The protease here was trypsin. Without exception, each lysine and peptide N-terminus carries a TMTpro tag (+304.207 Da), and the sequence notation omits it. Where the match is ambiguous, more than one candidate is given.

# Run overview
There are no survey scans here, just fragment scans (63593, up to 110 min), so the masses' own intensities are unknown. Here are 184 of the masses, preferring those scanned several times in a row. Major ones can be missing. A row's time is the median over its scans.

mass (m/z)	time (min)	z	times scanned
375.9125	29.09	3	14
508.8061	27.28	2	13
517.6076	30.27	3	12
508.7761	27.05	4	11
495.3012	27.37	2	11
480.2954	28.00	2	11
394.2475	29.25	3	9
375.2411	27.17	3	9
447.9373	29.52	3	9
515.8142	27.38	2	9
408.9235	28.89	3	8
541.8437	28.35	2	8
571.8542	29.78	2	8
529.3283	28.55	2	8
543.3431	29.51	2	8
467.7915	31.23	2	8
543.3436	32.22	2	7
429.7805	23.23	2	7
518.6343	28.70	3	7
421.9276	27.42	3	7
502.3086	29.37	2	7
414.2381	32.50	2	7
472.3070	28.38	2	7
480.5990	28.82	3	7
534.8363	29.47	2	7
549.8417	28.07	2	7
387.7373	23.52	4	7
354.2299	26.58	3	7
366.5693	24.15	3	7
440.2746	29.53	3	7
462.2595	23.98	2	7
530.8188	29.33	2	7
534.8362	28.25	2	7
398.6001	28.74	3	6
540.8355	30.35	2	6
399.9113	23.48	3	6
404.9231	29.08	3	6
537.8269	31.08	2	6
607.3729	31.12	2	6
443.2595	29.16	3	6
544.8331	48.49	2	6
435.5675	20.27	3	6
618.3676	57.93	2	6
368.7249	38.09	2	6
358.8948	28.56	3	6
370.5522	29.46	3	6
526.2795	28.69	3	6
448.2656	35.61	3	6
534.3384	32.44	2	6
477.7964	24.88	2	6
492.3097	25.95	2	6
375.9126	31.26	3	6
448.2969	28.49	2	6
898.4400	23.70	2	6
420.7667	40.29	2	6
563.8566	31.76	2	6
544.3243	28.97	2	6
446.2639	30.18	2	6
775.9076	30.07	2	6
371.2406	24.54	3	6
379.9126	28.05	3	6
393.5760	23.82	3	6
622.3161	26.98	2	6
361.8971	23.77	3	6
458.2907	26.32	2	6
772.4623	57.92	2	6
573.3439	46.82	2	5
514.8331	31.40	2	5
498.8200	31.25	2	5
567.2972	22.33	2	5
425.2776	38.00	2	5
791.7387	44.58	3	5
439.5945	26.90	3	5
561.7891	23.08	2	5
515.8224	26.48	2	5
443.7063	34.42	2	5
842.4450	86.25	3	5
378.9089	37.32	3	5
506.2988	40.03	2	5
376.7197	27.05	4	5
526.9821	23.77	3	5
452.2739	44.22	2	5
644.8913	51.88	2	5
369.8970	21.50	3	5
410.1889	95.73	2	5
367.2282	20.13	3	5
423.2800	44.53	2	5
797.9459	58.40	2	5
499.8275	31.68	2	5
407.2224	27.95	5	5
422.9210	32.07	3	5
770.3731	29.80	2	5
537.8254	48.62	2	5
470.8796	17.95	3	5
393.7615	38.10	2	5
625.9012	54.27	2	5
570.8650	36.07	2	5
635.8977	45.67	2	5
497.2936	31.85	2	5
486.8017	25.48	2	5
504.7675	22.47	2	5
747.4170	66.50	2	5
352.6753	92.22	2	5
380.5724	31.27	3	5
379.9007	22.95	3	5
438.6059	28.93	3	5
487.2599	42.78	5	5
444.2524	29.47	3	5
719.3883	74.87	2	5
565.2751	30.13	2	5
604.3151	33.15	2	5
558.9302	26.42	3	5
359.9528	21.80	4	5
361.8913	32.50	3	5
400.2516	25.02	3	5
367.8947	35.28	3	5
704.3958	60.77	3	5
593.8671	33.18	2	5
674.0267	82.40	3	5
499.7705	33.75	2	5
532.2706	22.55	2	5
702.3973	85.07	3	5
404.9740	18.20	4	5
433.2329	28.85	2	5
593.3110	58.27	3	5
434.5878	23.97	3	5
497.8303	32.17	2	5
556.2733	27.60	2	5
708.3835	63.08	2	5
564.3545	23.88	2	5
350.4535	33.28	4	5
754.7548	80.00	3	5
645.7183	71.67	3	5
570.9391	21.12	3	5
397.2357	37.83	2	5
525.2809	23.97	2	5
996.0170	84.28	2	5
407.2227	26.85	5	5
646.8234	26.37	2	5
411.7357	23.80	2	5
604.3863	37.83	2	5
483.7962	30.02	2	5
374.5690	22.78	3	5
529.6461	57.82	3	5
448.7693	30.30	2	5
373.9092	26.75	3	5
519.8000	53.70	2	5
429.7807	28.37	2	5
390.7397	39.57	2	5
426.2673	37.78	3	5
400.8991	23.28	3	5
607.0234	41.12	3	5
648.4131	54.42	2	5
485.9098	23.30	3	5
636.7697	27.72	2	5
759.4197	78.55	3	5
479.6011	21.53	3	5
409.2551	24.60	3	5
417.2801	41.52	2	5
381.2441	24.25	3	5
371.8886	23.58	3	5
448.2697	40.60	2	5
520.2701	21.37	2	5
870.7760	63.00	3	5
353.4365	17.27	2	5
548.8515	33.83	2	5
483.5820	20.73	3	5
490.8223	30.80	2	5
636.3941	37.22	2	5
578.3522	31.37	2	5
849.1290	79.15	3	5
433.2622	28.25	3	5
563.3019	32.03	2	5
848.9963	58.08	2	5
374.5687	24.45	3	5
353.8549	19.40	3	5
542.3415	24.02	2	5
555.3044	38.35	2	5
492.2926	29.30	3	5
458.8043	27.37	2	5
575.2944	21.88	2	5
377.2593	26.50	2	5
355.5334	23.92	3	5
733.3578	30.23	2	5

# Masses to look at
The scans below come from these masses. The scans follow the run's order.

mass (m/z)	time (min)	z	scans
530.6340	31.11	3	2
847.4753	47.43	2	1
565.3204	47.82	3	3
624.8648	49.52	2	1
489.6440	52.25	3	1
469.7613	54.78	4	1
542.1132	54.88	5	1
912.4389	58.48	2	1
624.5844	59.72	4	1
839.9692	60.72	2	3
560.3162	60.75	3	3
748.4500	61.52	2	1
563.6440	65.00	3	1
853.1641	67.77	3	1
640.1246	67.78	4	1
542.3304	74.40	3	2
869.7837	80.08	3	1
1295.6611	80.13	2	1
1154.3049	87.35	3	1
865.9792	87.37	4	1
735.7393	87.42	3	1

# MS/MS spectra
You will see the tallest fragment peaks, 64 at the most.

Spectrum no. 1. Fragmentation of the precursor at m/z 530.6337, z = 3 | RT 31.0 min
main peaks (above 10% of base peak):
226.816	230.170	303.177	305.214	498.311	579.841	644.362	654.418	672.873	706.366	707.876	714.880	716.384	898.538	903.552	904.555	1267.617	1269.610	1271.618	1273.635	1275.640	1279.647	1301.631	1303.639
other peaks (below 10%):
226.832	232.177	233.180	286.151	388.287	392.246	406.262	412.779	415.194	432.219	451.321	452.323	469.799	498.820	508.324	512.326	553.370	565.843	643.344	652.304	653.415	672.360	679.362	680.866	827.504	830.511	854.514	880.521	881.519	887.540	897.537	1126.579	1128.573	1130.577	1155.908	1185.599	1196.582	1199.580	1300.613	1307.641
Assignments:
ion	m/z
y(3)	303.177
y(4)	432.219
y(6)	652.304
b(1)	392.246
b(2)++	412.779
b(3)++	469.799
b(4)++	498.311
b(5)++	579.841
b(6)++	644.362
b(7)++	672.873
y(3)-NH3	286.151
y(4)-NH3	415.194
intact tag	305.214
Putative IDs:
#1 SKNGYEGAR, 0.90

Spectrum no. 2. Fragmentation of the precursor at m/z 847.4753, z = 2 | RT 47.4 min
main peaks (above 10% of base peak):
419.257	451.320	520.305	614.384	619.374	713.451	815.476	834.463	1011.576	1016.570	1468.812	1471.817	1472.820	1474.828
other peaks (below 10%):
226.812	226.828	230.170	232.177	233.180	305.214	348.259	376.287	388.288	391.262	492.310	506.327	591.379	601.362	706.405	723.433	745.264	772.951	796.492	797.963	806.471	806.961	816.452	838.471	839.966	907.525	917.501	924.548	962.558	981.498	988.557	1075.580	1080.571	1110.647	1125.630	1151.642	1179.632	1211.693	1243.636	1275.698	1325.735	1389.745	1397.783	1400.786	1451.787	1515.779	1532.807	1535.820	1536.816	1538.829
Assignments:
ion	m/z
y(1)	451.320
y(2)	614.384
y(3)	713.451
y(5)	988.557
y(6)	1075.580
y(8)	1275.698
b(1)	419.257
b(2)	520.305
b(3)	619.374
b(4)	706.405
b(5)	834.463
b(6)	981.498
b(7)	1080.571
b(8)	1243.636
y(4)-CH4SO	796.492
y(5)-CH4SO	924.548
y(6)-CH4SO	1011.576
y(7)-CH4SO	1110.647
y(8)-CH4SO	1211.693
b(3)-H2O	601.362
b(5)-H2O	816.452
b(6)-CH4SO	917.501
b(7)-CH4SO	1016.570
b(8)-CH4SO	1179.632
a(1)	391.262
a(2)	492.310
a(3)	591.379
a(5)	806.471
prec-CH4SO++	815.476
prec-H2O++	838.471
intact tag	305.214
Putative IDs:
#1 NTVSQM(+15.99)VYK, 0.99

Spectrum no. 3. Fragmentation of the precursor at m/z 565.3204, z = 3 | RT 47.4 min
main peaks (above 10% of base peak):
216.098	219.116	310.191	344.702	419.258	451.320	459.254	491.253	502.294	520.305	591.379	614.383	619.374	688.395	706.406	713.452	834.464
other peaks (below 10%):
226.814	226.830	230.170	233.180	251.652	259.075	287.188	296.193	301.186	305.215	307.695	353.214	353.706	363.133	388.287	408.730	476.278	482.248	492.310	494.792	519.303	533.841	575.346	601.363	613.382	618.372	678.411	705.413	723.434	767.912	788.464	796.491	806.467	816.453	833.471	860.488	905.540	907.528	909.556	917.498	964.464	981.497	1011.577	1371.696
Same neutral mass as scan 2, at another charge and at about the same time. Recurring here: that scan's b(2), b(3), b(4), b(5), b(6), y(1), y(2) and y(3).
Assignments:
ion	m/z
y(1)	451.320
y(2)	614.383
y(2)++	307.695
y(3)	713.452
y(4)	860.488
b(1)	419.258
b(2)	520.305
b(3)	619.374
b(4)	706.406
b(5)	834.464
b(6)	981.497
y(4)-CH4SO	796.491
y(6)-CH4SO	1011.577
b(2)-H2O	502.294
b(3)-H2O	601.363
b(4)-H2O	688.395
b(5)-H2O	816.453
b(6)-CH4SO	917.498
b(6)-NH3	964.464
a(2)	492.310
a(3)	591.379
a(4)	678.411
a(5)	806.467
int SQ	216.098
int SQM(+15.99)	363.133
intact tag	305.215
Putative IDs:
#1 NTVSQM(+15.99)VYK, 0.99

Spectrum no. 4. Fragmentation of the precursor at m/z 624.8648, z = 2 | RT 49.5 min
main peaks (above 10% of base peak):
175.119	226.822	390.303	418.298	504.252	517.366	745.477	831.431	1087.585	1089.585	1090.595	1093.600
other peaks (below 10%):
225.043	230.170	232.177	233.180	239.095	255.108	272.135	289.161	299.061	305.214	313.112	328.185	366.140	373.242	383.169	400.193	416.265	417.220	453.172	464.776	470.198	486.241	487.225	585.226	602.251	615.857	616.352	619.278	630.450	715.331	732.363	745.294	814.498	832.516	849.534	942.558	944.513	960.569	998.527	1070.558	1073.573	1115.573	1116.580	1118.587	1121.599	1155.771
Assignments:
ion	m/z
y(1)	175.119
y(2)	289.161
y(3)	417.220
y(4)	504.252
y(5)	619.278
y(6)	732.363
y(7)	831.431
b(1)	418.298
b(2)	517.366
b(3)	630.450
b(4)	745.477
b(5)	832.516
b(6)	960.569
y(2)-NH3	272.135
y(3)-NH3	400.193
y(4)-H2O	486.241
y(4)-NH3	487.225
y(5)-NH3	602.251
y(6)-NH3	715.331
b(5)-H2O	814.498
b(6)-H2O	942.558
a(1)	390.303
prec-H2O++	615.857
prec-NH3++	616.352
int VID	328.185
intact tag	305.214
Putative IDs:
#1 IVIDSQNR, 0.75
#2 IVLDSQNR, 0.25
Mass alone cannot separate the I and L versions.

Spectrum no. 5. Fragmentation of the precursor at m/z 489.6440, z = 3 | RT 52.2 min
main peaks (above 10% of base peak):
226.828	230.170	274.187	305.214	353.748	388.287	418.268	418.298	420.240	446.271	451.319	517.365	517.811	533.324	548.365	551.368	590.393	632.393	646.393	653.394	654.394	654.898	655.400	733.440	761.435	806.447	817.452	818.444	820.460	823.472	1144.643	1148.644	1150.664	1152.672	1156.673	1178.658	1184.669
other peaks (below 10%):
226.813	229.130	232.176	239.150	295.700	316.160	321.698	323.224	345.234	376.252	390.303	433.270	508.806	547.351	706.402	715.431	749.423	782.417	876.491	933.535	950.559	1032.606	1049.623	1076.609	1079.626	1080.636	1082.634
Assignments:
ion	m/z
y(1)	451.319
y(3)++	353.748
y(4)++	418.268
y(5)	950.559
y(6)	1049.623
b(1)	418.298
b(2)	517.365
b(3)	632.393
b(4)	761.435
b(6)++	508.806
y(2)-NH3	590.393
y(2)-NH3++	295.700
y(3)-NH3++	345.234
y(5)-NH3	933.535
y(6)-NH3	1032.606
a(1)	390.303
a(4)	733.440
intact tag	305.214
Putative IDs:
#1 IVDEVRK, 0.95

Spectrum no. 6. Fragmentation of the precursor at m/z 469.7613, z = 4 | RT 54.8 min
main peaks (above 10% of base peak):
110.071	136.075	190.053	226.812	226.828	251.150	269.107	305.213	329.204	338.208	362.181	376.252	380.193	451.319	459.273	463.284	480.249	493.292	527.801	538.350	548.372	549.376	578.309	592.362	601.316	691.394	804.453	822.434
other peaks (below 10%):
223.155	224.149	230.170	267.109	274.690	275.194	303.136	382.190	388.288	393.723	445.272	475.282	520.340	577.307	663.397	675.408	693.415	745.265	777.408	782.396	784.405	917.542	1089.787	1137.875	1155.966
Assignments:
ion	m/z
y(1)	451.319
y(2)	538.350
y(3)	675.408
y(3)++	338.208
y(4)	804.453
y(5)	917.542
y(5)++	459.273
y(6)++	527.801
b(1)	376.252
b(2)	463.284
b(3)	578.309
b(4)	691.394
b(5)	822.434
b(6)++	480.249
b(8)++	601.316
y(2)-H2O	520.340
y(3)-H2O++	329.204
y(4)-H2O++	393.723
b(2)-H2O	445.272
a(4)	663.397
int HL-CO	223.155
int HL	251.150
int EH	267.109
int MH	269.107
int HLE-H2O	362.181
int HLE	380.193
int LMH	382.190
H immonium	110.071
intact tag	305.213
Putative IDs:
#1 ASDLMHLEHSK, 0.99

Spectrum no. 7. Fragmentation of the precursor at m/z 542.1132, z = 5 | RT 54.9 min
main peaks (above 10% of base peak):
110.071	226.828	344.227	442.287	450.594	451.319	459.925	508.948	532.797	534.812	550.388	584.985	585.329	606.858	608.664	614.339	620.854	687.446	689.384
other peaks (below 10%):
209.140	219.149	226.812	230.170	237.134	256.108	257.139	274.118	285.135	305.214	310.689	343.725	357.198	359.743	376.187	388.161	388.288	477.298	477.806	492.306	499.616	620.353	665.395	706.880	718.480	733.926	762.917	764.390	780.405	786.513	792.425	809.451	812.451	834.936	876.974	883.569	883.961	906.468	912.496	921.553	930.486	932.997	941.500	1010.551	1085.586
Assignments:
ion	m/z
y(1)	451.319
y(2)	550.388
y(3)	687.446
y(3)++	344.227
y(4)	786.513
y(5)	883.569
y(5)++	442.287
y(6)++	477.806
y(9)++	665.395
y(10)++	733.926
b(3)++	477.298
b(4)++	534.812
b(6)++	620.854
b(7)++	689.384
b(7)+++	459.925
b(8)++	762.917
b(8)+++	508.948
b(9)++	812.451
b(10)++	876.974
b(10)+++	584.985
b(11)++	912.496
b(11)+++	608.664
b(13)++	1010.551
int VH-CO	209.140
int VH	237.134
int HF-CO	257.139
int HF	285.135
int FVE	376.187
H immonium	110.071
intact tag	305.214
Putative IDs:
#1 SEKDTAHFVEAPVHVK, 0.99

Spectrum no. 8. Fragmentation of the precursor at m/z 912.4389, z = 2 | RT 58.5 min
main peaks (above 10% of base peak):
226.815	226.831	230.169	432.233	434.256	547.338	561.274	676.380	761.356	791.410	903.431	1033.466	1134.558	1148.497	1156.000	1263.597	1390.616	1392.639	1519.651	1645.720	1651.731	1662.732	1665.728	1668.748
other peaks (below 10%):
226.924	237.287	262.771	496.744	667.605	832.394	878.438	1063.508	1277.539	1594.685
Assignments:
ion	m/z
y(3)	432.233
y(4)	561.274
y(6)	761.356
y(7)	832.394
y(9)	1033.466
y(10)	1148.497
y(11)	1277.539
y(12)	1390.616
b(1)	434.256
b(2)	547.338
b(3)	676.380
b(4)	791.410
b(5)	878.438
b(7)	1063.508
b(8)	1134.558
b(9)	1263.597
b(10)	1392.639
prec-H2O++	903.431
Putative IDs:
#1 ELEDSNAAEEWAR, 0.99

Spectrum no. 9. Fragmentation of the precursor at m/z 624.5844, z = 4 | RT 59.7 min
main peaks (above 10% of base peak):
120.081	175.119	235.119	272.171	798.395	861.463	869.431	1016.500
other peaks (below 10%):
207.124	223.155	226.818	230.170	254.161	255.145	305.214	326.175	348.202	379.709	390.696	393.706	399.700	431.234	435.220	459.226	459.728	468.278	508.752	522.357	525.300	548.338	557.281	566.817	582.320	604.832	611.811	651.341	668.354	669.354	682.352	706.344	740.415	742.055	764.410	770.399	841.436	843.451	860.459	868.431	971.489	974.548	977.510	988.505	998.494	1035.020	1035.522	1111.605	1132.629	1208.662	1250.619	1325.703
Assignments:
ion	m/z
y(1)	175.119
y(2)	272.171
y(7)	1132.629
y(7)++	566.817
y(10)++	740.415
b(1)	468.278
b(2)	525.300
b(3)	582.320
b(4)	669.354
b(5)	798.395
b(6)	869.431
b(7)	1016.500
b(9)	1250.619
b(10)++	682.352
b(15)+++	742.055
y(2)-H2O	254.161
y(2)-NH3	255.145
y(15)-NH3++	977.510
b(4)-H2O	651.341
b(7)-H2O	998.494
a(5)	770.399
a(6)	841.436
a(7)	988.505
int PH-CO	207.124
int PH	235.119
int PHI	348.202
int DK	548.338
int TDKD	764.410
int PTDKD	861.463
F immonium	120.081
intact tag	305.214
Putative IDs:
#1 YGGSEAFPHIPTDKDPR, 0.99

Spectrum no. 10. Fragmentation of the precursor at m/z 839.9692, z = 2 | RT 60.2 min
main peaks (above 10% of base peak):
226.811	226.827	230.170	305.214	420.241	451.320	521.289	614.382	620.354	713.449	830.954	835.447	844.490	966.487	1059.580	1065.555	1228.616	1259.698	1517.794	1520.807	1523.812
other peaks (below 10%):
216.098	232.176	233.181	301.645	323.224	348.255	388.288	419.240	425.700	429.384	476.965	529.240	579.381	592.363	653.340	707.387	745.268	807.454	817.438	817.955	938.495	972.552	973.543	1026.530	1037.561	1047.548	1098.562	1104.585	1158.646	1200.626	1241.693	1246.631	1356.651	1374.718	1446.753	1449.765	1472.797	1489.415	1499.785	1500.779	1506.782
Relative to scan 2, the neutral mass is about 15.01 Da lighter. Recurring here: that scan's y(1), y(2) and y(3). Moved by the same mass: that scan's b(6) to 966.487, b(7) to 1065.555, b(8) to 1228.616.
Assignments:
ion	m/z
y(1)	451.320
y(2)	614.382
y(3)	713.449
y(4)	844.490
y(5)	972.552
y(6)	1059.580
y(7)	1158.646
y(8)	1259.698
b(1)	420.241
b(2)	521.289
b(3)	620.354
b(4)	707.387
b(5)	835.447
b(6)	966.487
b(7)	1065.555
b(8)	1228.616
y(8)-H2O	1241.693
b(5)-H2O	817.438
b(7)-H2O	1047.548
a(3)	592.363
a(5)	807.454
a(6)	938.495
a(7)	1037.561
a(8)	1200.626
int SQ	216.098
intact tag	305.214
Putative IDs:
#1 N(+0.98)TVSQMVYK, 0.99

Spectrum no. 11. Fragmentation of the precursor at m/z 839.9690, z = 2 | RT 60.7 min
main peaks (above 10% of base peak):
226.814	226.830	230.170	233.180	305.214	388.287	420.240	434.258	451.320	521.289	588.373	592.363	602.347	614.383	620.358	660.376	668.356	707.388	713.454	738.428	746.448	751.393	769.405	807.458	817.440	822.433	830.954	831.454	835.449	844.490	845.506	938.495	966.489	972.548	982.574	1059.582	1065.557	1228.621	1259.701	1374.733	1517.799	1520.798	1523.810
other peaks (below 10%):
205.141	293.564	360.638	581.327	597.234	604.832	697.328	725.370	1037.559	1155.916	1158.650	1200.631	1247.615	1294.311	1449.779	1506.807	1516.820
Same precursor as scan 10. Shared peaks include scan 10's y(1), y(2), y(3), y(4), y(5), y(6), y(7) and y(8).
Assignments:
ion	m/z
y(1)	451.320
y(2)	614.383
y(3)	713.454
y(4)	844.490
y(5)	972.548
y(6)	1059.582
y(7)	1158.650
y(8)	1259.701
b(1)	420.240
b(2)	521.289
b(3)	620.358
b(4)	707.388
b(5)	835.449
b(6)	966.489
b(7)	1065.557
b(8)	1228.621
b(3)-H2O	602.347
b(5)-H2O	817.440
a(3)	592.363
a(5)	807.458
a(6)	938.495
a(7)	1037.559
a(8)	1200.631
prec-NH3++	831.454
intact tag	305.214
Putative IDs:
#1 N(+0.98)TVSQMVYK, 0.99

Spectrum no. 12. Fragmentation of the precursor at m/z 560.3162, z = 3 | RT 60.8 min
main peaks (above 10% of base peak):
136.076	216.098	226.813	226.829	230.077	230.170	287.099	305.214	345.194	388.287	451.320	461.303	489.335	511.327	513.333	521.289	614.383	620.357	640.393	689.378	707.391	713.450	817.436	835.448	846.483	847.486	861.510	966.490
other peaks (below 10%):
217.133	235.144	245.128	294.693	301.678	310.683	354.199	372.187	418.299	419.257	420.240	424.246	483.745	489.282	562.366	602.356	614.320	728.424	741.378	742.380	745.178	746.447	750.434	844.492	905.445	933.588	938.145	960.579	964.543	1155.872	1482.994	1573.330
The same neutral mass as scan 10, at another charge. Recurring here: scan 10's b(3), b(4), b(5), b(6), y(1), y(2), y(3) and y(4).
Assignments:
ion	m/z
y(1)	451.320
y(2)	614.383
y(3)	713.450
y(4)	844.492
b(1)	420.240
b(2)	521.289
b(3)	620.357
b(4)	707.391
b(5)	835.448
b(6)	966.490
b(4)-H2O	689.378
b(5)-H2O	817.436
int SQ	216.098
Y immonium	136.076
intact tag	305.214
Putative IDs:
#1 N(+0.98)TVSQMVYK, 0.98

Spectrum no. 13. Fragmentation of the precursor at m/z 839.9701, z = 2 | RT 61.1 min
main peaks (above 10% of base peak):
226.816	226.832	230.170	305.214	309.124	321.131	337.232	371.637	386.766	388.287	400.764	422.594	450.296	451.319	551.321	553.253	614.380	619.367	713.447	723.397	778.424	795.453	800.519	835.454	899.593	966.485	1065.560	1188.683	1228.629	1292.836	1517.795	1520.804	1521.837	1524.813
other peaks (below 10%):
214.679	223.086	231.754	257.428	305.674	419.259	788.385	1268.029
Same neutral mass as scan 12, at another charge and at about the same time. A modification may sit on another residue here, which would move the fragments between the two sites. Recurring here: that scan's b(5), b(6), y(1), y(2) and y(3).
Assignments:
ion	m/z
y(1)	451.319
y(2)	614.380
y(3)	713.447
b(1)	419.259
b(3)	619.367
b(5)	835.454
b(6)	966.485
b(7)	1065.560
b(8)	1228.629
intact tag	305.214
Putative IDs:
#1 NTVSQ(+0.98)MVYK, 0.95

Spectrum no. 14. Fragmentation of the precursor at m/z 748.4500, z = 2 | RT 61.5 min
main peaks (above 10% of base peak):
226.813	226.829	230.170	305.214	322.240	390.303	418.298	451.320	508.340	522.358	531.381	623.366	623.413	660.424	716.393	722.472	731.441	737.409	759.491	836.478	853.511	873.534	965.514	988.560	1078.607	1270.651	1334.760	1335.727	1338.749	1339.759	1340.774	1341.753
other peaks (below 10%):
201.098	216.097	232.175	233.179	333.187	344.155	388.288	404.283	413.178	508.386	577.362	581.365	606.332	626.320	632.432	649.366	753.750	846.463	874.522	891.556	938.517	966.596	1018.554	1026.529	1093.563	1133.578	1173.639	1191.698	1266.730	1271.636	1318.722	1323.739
Assignments:
ion	m/z
y(1)	451.320
y(2)	508.340
y(3)	623.366
y(4)	737.409
y(5)	836.478
y(6)	965.514
y(7)	1078.607
b(1)	418.298
b(2)	531.381
b(3)	660.424
b(4)	759.491
b(5)	873.534
b(6)	988.560
a(1)	390.303
a(3)	632.432
intact tag	305.214
Putative IDs:
#1 LIEVNN(+0.98)GK, 0.99

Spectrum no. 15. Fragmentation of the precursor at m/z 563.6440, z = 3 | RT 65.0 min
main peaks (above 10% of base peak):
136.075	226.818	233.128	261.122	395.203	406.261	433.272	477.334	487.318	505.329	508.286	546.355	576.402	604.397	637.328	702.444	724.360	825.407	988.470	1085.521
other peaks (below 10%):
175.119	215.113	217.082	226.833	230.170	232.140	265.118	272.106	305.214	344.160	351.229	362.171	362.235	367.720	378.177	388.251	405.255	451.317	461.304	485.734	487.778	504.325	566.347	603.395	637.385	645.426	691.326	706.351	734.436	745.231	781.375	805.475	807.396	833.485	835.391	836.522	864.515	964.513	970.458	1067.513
Assignments:
ion	m/z
y(1)	175.119
y(2)	232.140
y(3)	395.203
y(4)	508.286
y(5)	637.328
y(6)	724.360
y(7)	825.407
y(8)	988.470
y(9)	1085.521
b(1)	406.261
b(2)	505.329
b(3)	604.397
b(5)	864.515
y(2)-NH3	215.113
y(3)-NH3	378.177
y(6)-H2O	706.351
y(7)-H2O	807.396
y(8)-H2O	970.458
y(8)-H2O++	485.734
y(9)-H2O	1067.513
b(2)-H2O	487.318
a(2)	477.334
a(3)	576.402
a(5)	836.522
int SE	217.082
int PY-CO	233.128
int PY	261.122
int YT	265.118
int PYT-H2O	344.160
int PYT	362.171
int PYTSEI	691.326
Y immonium	136.075
intact tag	305.214
Putative IDs:
#1 TVVPYTSEIYGR, 0.99

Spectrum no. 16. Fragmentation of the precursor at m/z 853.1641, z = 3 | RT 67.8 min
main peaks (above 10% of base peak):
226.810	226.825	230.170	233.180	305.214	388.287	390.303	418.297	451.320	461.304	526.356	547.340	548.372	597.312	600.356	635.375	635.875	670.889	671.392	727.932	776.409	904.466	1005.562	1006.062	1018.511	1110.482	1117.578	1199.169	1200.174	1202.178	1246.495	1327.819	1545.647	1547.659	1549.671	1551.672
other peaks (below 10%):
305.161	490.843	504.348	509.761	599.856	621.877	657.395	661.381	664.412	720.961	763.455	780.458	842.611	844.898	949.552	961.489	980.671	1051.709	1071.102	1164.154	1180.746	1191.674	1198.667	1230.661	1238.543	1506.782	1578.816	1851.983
Assignments:
ion	m/z
y(1)	451.320
y(2)	548.372
y(3)	980.671
y(3)++	490.843
y(4)	1051.709
y(4)++	526.356
y(5)	1180.746
y(6)	1327.819
y(6)++	664.412
y(7)++	720.961
b(1)	418.297
b(2)	547.340
b(3)	661.381
b(4)	776.409
b(5)	904.466
b(6)	961.489
b(7)	1018.511
b(8)	1117.578
b(9)	1230.661
b(11)	1506.782
b(13)++	1005.562
a(1)	390.303
int FEAK	780.458
intact tag	305.214
b(13)++ isotope	1006.062
Putative IDs:
#1 IENDQGGVIFEAKPK, 0.99

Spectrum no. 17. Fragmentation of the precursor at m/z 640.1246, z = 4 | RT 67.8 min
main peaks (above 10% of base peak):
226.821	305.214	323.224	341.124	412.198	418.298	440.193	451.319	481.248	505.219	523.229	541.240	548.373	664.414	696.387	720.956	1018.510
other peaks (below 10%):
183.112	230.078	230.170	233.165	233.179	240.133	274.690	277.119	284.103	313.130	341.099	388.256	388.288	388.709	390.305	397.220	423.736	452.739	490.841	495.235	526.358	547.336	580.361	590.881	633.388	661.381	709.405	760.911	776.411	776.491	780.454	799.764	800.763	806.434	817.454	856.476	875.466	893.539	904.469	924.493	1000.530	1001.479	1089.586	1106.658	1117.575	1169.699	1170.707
Same neutral mass as scan 16, at another charge and at about the same time. Shared peaks include scan 16's b(7), b(8), y(1), y(2), y(3)++, y(4)++, y(6)++ and y(7)++.
Assignments:
ion	m/z
y(1)	451.319
y(2)	548.373
y(2)++	274.690
y(3)++	490.841
y(4)++	526.358
y(5)++	590.881
y(6)++	664.414
y(7)++	720.956
b(1)	418.298
b(2)	547.336
b(3)	661.381
b(4)	776.411
b(5)	904.469
b(7)	1018.510
b(8)	1117.575
b(7)-NH3	1001.479
a(1)	390.305
a(3)	633.388
a(8)	1089.586
int FEAK	780.454
intact tag	305.214
Putative IDs:
#1 IENDQGGVIFEAKPK, 0.99

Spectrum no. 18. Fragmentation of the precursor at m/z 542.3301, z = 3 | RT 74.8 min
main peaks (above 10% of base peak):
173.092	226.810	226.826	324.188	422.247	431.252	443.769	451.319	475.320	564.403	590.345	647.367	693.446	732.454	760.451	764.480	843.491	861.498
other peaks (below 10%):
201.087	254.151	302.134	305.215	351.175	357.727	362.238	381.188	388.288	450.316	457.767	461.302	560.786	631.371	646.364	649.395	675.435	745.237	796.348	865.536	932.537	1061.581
Assignments:
ion	m/z
y(1)	451.319
y(2)	564.403
y(3)	693.446
y(4)	764.480
y(5)	865.536
b(1)	362.238
b(2)	475.320
b(3)	590.345
b(4)	647.367
b(5)	760.451
b(6)	861.498
b(7)	932.537
b(8)	1061.581
y(3)-H2O	675.435
b(6)-H2O	843.491
a(5)	732.454
int TA	173.092
int AQ(+0.98)	201.087
int TAQ(+0.98)	302.134
intact tag	305.215
Putative IDs:
#1 GIDGLTAQ(+0.98)LK, 0.99

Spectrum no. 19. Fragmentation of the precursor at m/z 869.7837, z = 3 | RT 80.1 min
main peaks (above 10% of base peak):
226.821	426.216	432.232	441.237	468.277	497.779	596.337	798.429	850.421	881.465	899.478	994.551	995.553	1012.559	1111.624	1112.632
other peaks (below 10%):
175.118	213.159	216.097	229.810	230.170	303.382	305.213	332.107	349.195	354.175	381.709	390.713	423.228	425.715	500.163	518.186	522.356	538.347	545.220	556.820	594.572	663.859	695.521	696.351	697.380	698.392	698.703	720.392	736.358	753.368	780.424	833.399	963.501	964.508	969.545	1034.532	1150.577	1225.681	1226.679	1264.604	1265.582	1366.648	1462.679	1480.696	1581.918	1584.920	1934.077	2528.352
Assignments:
ion	m/z
y(1)	175.118
y(6)	696.351
y(7)	753.368
b(1)	468.277
b(2)	596.337
b(3)	697.380
b(4)	798.429
b(5)	899.478
b(6)	1012.559
b(7)	1111.624
b(8)	1225.681
b(4)-H2O	780.424
b(5)-H2O	881.465
b(6)-H2O	994.551
int TDD	332.107
intact tag	305.213
b(6)-H2O isotope	995.553
b(7) isotope	1112.632
b(8) isotope	1226.679
Putative IDs:
#1 YQTTTIVNTDDAIP(+15.99)GSGMFVR with an M+1 precursor, 0.85

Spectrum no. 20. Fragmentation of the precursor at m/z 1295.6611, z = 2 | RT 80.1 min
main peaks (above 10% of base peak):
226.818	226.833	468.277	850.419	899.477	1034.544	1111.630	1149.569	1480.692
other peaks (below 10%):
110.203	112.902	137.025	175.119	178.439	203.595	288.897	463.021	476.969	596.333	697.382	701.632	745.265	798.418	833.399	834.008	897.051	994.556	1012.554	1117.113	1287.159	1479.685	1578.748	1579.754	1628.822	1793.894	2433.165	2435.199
Assignments:
ion	m/z
y(1)	175.119
y(8)	850.419
y(10)	1034.544
y(11)	1149.569
y(14)	1479.685
y(15)	1578.748
b(1)	468.277
b(2)	596.333
b(3)	697.382
b(5)	899.477
b(6)	1012.554
b(7)	1111.630
y(8)-NH3	833.399
b(6)-H2O	994.556
y(14) isotope	1480.692
y(15) isotope	1579.754
Putative IDs:
#1 YQTTTIVNTDDAIPGSGMFVR, 0.99

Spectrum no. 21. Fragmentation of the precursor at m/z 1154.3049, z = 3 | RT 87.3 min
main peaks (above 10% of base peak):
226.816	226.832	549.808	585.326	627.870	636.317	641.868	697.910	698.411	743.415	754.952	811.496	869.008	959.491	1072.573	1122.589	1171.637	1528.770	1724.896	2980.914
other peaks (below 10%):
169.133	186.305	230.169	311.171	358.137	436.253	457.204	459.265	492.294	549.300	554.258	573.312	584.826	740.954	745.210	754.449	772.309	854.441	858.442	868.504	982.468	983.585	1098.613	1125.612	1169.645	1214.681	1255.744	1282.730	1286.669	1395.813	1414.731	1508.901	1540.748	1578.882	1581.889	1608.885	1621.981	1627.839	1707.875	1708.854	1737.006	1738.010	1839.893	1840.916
Assignments:
ion	m/z
y(4)	459.265
y(5)	573.312
y(7)	743.415
y(8)	858.442
y(9)	959.491
y(10)	1072.573
y(11)	1171.637
y(12)	1286.669
y(13)	1414.731
y(14)	1528.770
y(15)	1627.839
y(16)	1724.896
b(1)	436.253
b(3)	983.585
b(3)++	492.294
b(4)	1098.613
b(4)++	549.808
b(5)	1169.645
b(5)++	585.326
b(6)	1282.730
b(6)++	641.868
b(7)	1395.813
b(7)++	698.411
b(8)	1508.901
b(8)++	754.952
b(9)	1621.981
b(9)++	811.496
b(10)	1737.006
b(10)++	869.008
y(16)-NH3	1707.875
y(16)-NH3++	854.441
int PVN	311.171
int NQD	358.137
int VNQD	457.204
int PVNQD	554.258
b(10) isotope	1738.010
Putative IDs:
#1 MKDDAIIILDPVNQDVITDGLNNGIR, 0.99

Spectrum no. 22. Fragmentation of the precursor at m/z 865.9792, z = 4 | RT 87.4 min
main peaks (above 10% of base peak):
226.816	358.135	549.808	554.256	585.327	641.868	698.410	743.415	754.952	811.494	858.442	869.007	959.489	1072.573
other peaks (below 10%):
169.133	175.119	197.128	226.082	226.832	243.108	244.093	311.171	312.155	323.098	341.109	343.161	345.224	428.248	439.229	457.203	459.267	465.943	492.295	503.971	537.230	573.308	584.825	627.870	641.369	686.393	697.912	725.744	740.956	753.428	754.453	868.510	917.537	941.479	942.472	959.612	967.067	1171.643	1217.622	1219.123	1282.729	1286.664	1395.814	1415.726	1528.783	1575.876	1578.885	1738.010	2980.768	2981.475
The same neutral mass as scan 21, at another charge and at about the same time. Recurring here: scan 21's y(4), y(5), y(7), y(8), y(9), y(10), y(11) and y(12).
Assignments:
ion	m/z
y(1)	175.119
y(3)	345.224
y(4)	459.267
y(5)	573.308
y(6)	686.393
y(7)	743.415
y(8)	858.442
y(9)	959.489
y(10)	1072.573
y(11)	1171.643
y(12)	1286.664
b(3)++	492.295
b(4)++	549.808
b(5)++	585.327
b(6)	1282.729
b(6)++	641.868
b(7)	1395.814
b(7)++	698.410
b(8)++	754.952
b(9)++	811.494
b(10)++	869.007
b(11)++	917.537
b(12)++	967.067
y(9)-H2O	941.479
int PV-CO	169.133
int PV	197.128
int NQ	243.108
int QD	244.093
int PVN	311.171
int DPV	312.155
int QDV	343.161
int NQD	358.135
int PVNQ	439.229
int VNQD	457.203
int PVNQD	554.256
Putative IDs:
#1 MKDDAIIILDPVNQDVITDGLNNGIR, 0.99

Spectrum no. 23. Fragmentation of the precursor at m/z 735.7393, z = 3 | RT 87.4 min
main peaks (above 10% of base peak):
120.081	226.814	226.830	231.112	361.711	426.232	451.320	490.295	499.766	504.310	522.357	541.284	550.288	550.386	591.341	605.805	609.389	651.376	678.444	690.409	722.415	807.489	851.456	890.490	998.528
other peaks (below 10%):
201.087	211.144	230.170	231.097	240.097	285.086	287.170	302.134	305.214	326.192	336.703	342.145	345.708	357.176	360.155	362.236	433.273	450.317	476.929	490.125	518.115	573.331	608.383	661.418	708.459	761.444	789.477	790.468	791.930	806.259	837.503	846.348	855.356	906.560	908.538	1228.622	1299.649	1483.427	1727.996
Assignments:
ion	m/z
y(1)	451.320
y(2)	550.386
y(3)	678.444
y(4)	807.489
y(5)	906.560
b(1)	433.273
b(2)	504.310
b(3)	651.376
b(4)	722.415
b(5)	851.456
b(6)	998.528
b(8)	1228.622
b(9)	1299.649
y(3)-NH3	661.418
y(4)-H2O	789.477
y(4)-NH3	790.468
int AE	201.087
int TE	231.097
int TEA	302.134
int VEQ	357.176
F immonium	120.081
intact tag	305.214
Putative IDs:
#1 QAFAEFTEAVEQVK, 0.99

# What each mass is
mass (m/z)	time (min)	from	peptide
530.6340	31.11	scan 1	SKNGYEGAR
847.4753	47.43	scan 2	NTVSQM(+15.99)VYK
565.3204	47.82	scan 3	NTVSQM(+15.99)VYK
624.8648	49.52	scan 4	IVIDSQNR (I or L uncertain)
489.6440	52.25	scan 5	IVDEVRK
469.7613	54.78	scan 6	ASDLMHLEHSK
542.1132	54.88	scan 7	SEKDTAHFVEAPVHVK
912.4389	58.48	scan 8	ELEDSNAAEEWAR
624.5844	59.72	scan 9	YGGSEAFPHIPTDKDPR
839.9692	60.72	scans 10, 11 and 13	N(+0.98)TVSQMVYK
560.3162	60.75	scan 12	N(+0.98)TVSQMVYK
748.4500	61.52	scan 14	LIEVNN(+0.98)GK
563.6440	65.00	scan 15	TVVPYTSEIYGR
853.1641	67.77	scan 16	IENDQGGVIFEAKPK
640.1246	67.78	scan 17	IENDQGGVIFEAKPK
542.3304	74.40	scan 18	GIDGLTAQ(+0.98)LK
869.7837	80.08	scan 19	YQTTTIVNTDDAIP(+15.99)GSGMFVR with an M+1 precursor
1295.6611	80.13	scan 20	YQTTTIVNTDDAIPGSGMFVR
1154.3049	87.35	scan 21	MKDDAIIILDPVNQDVITDGLNNGIR
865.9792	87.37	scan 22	MKDDAIIILDPVNQDVITDGLNNGIR
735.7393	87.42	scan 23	QAFAEFTEAVEQVK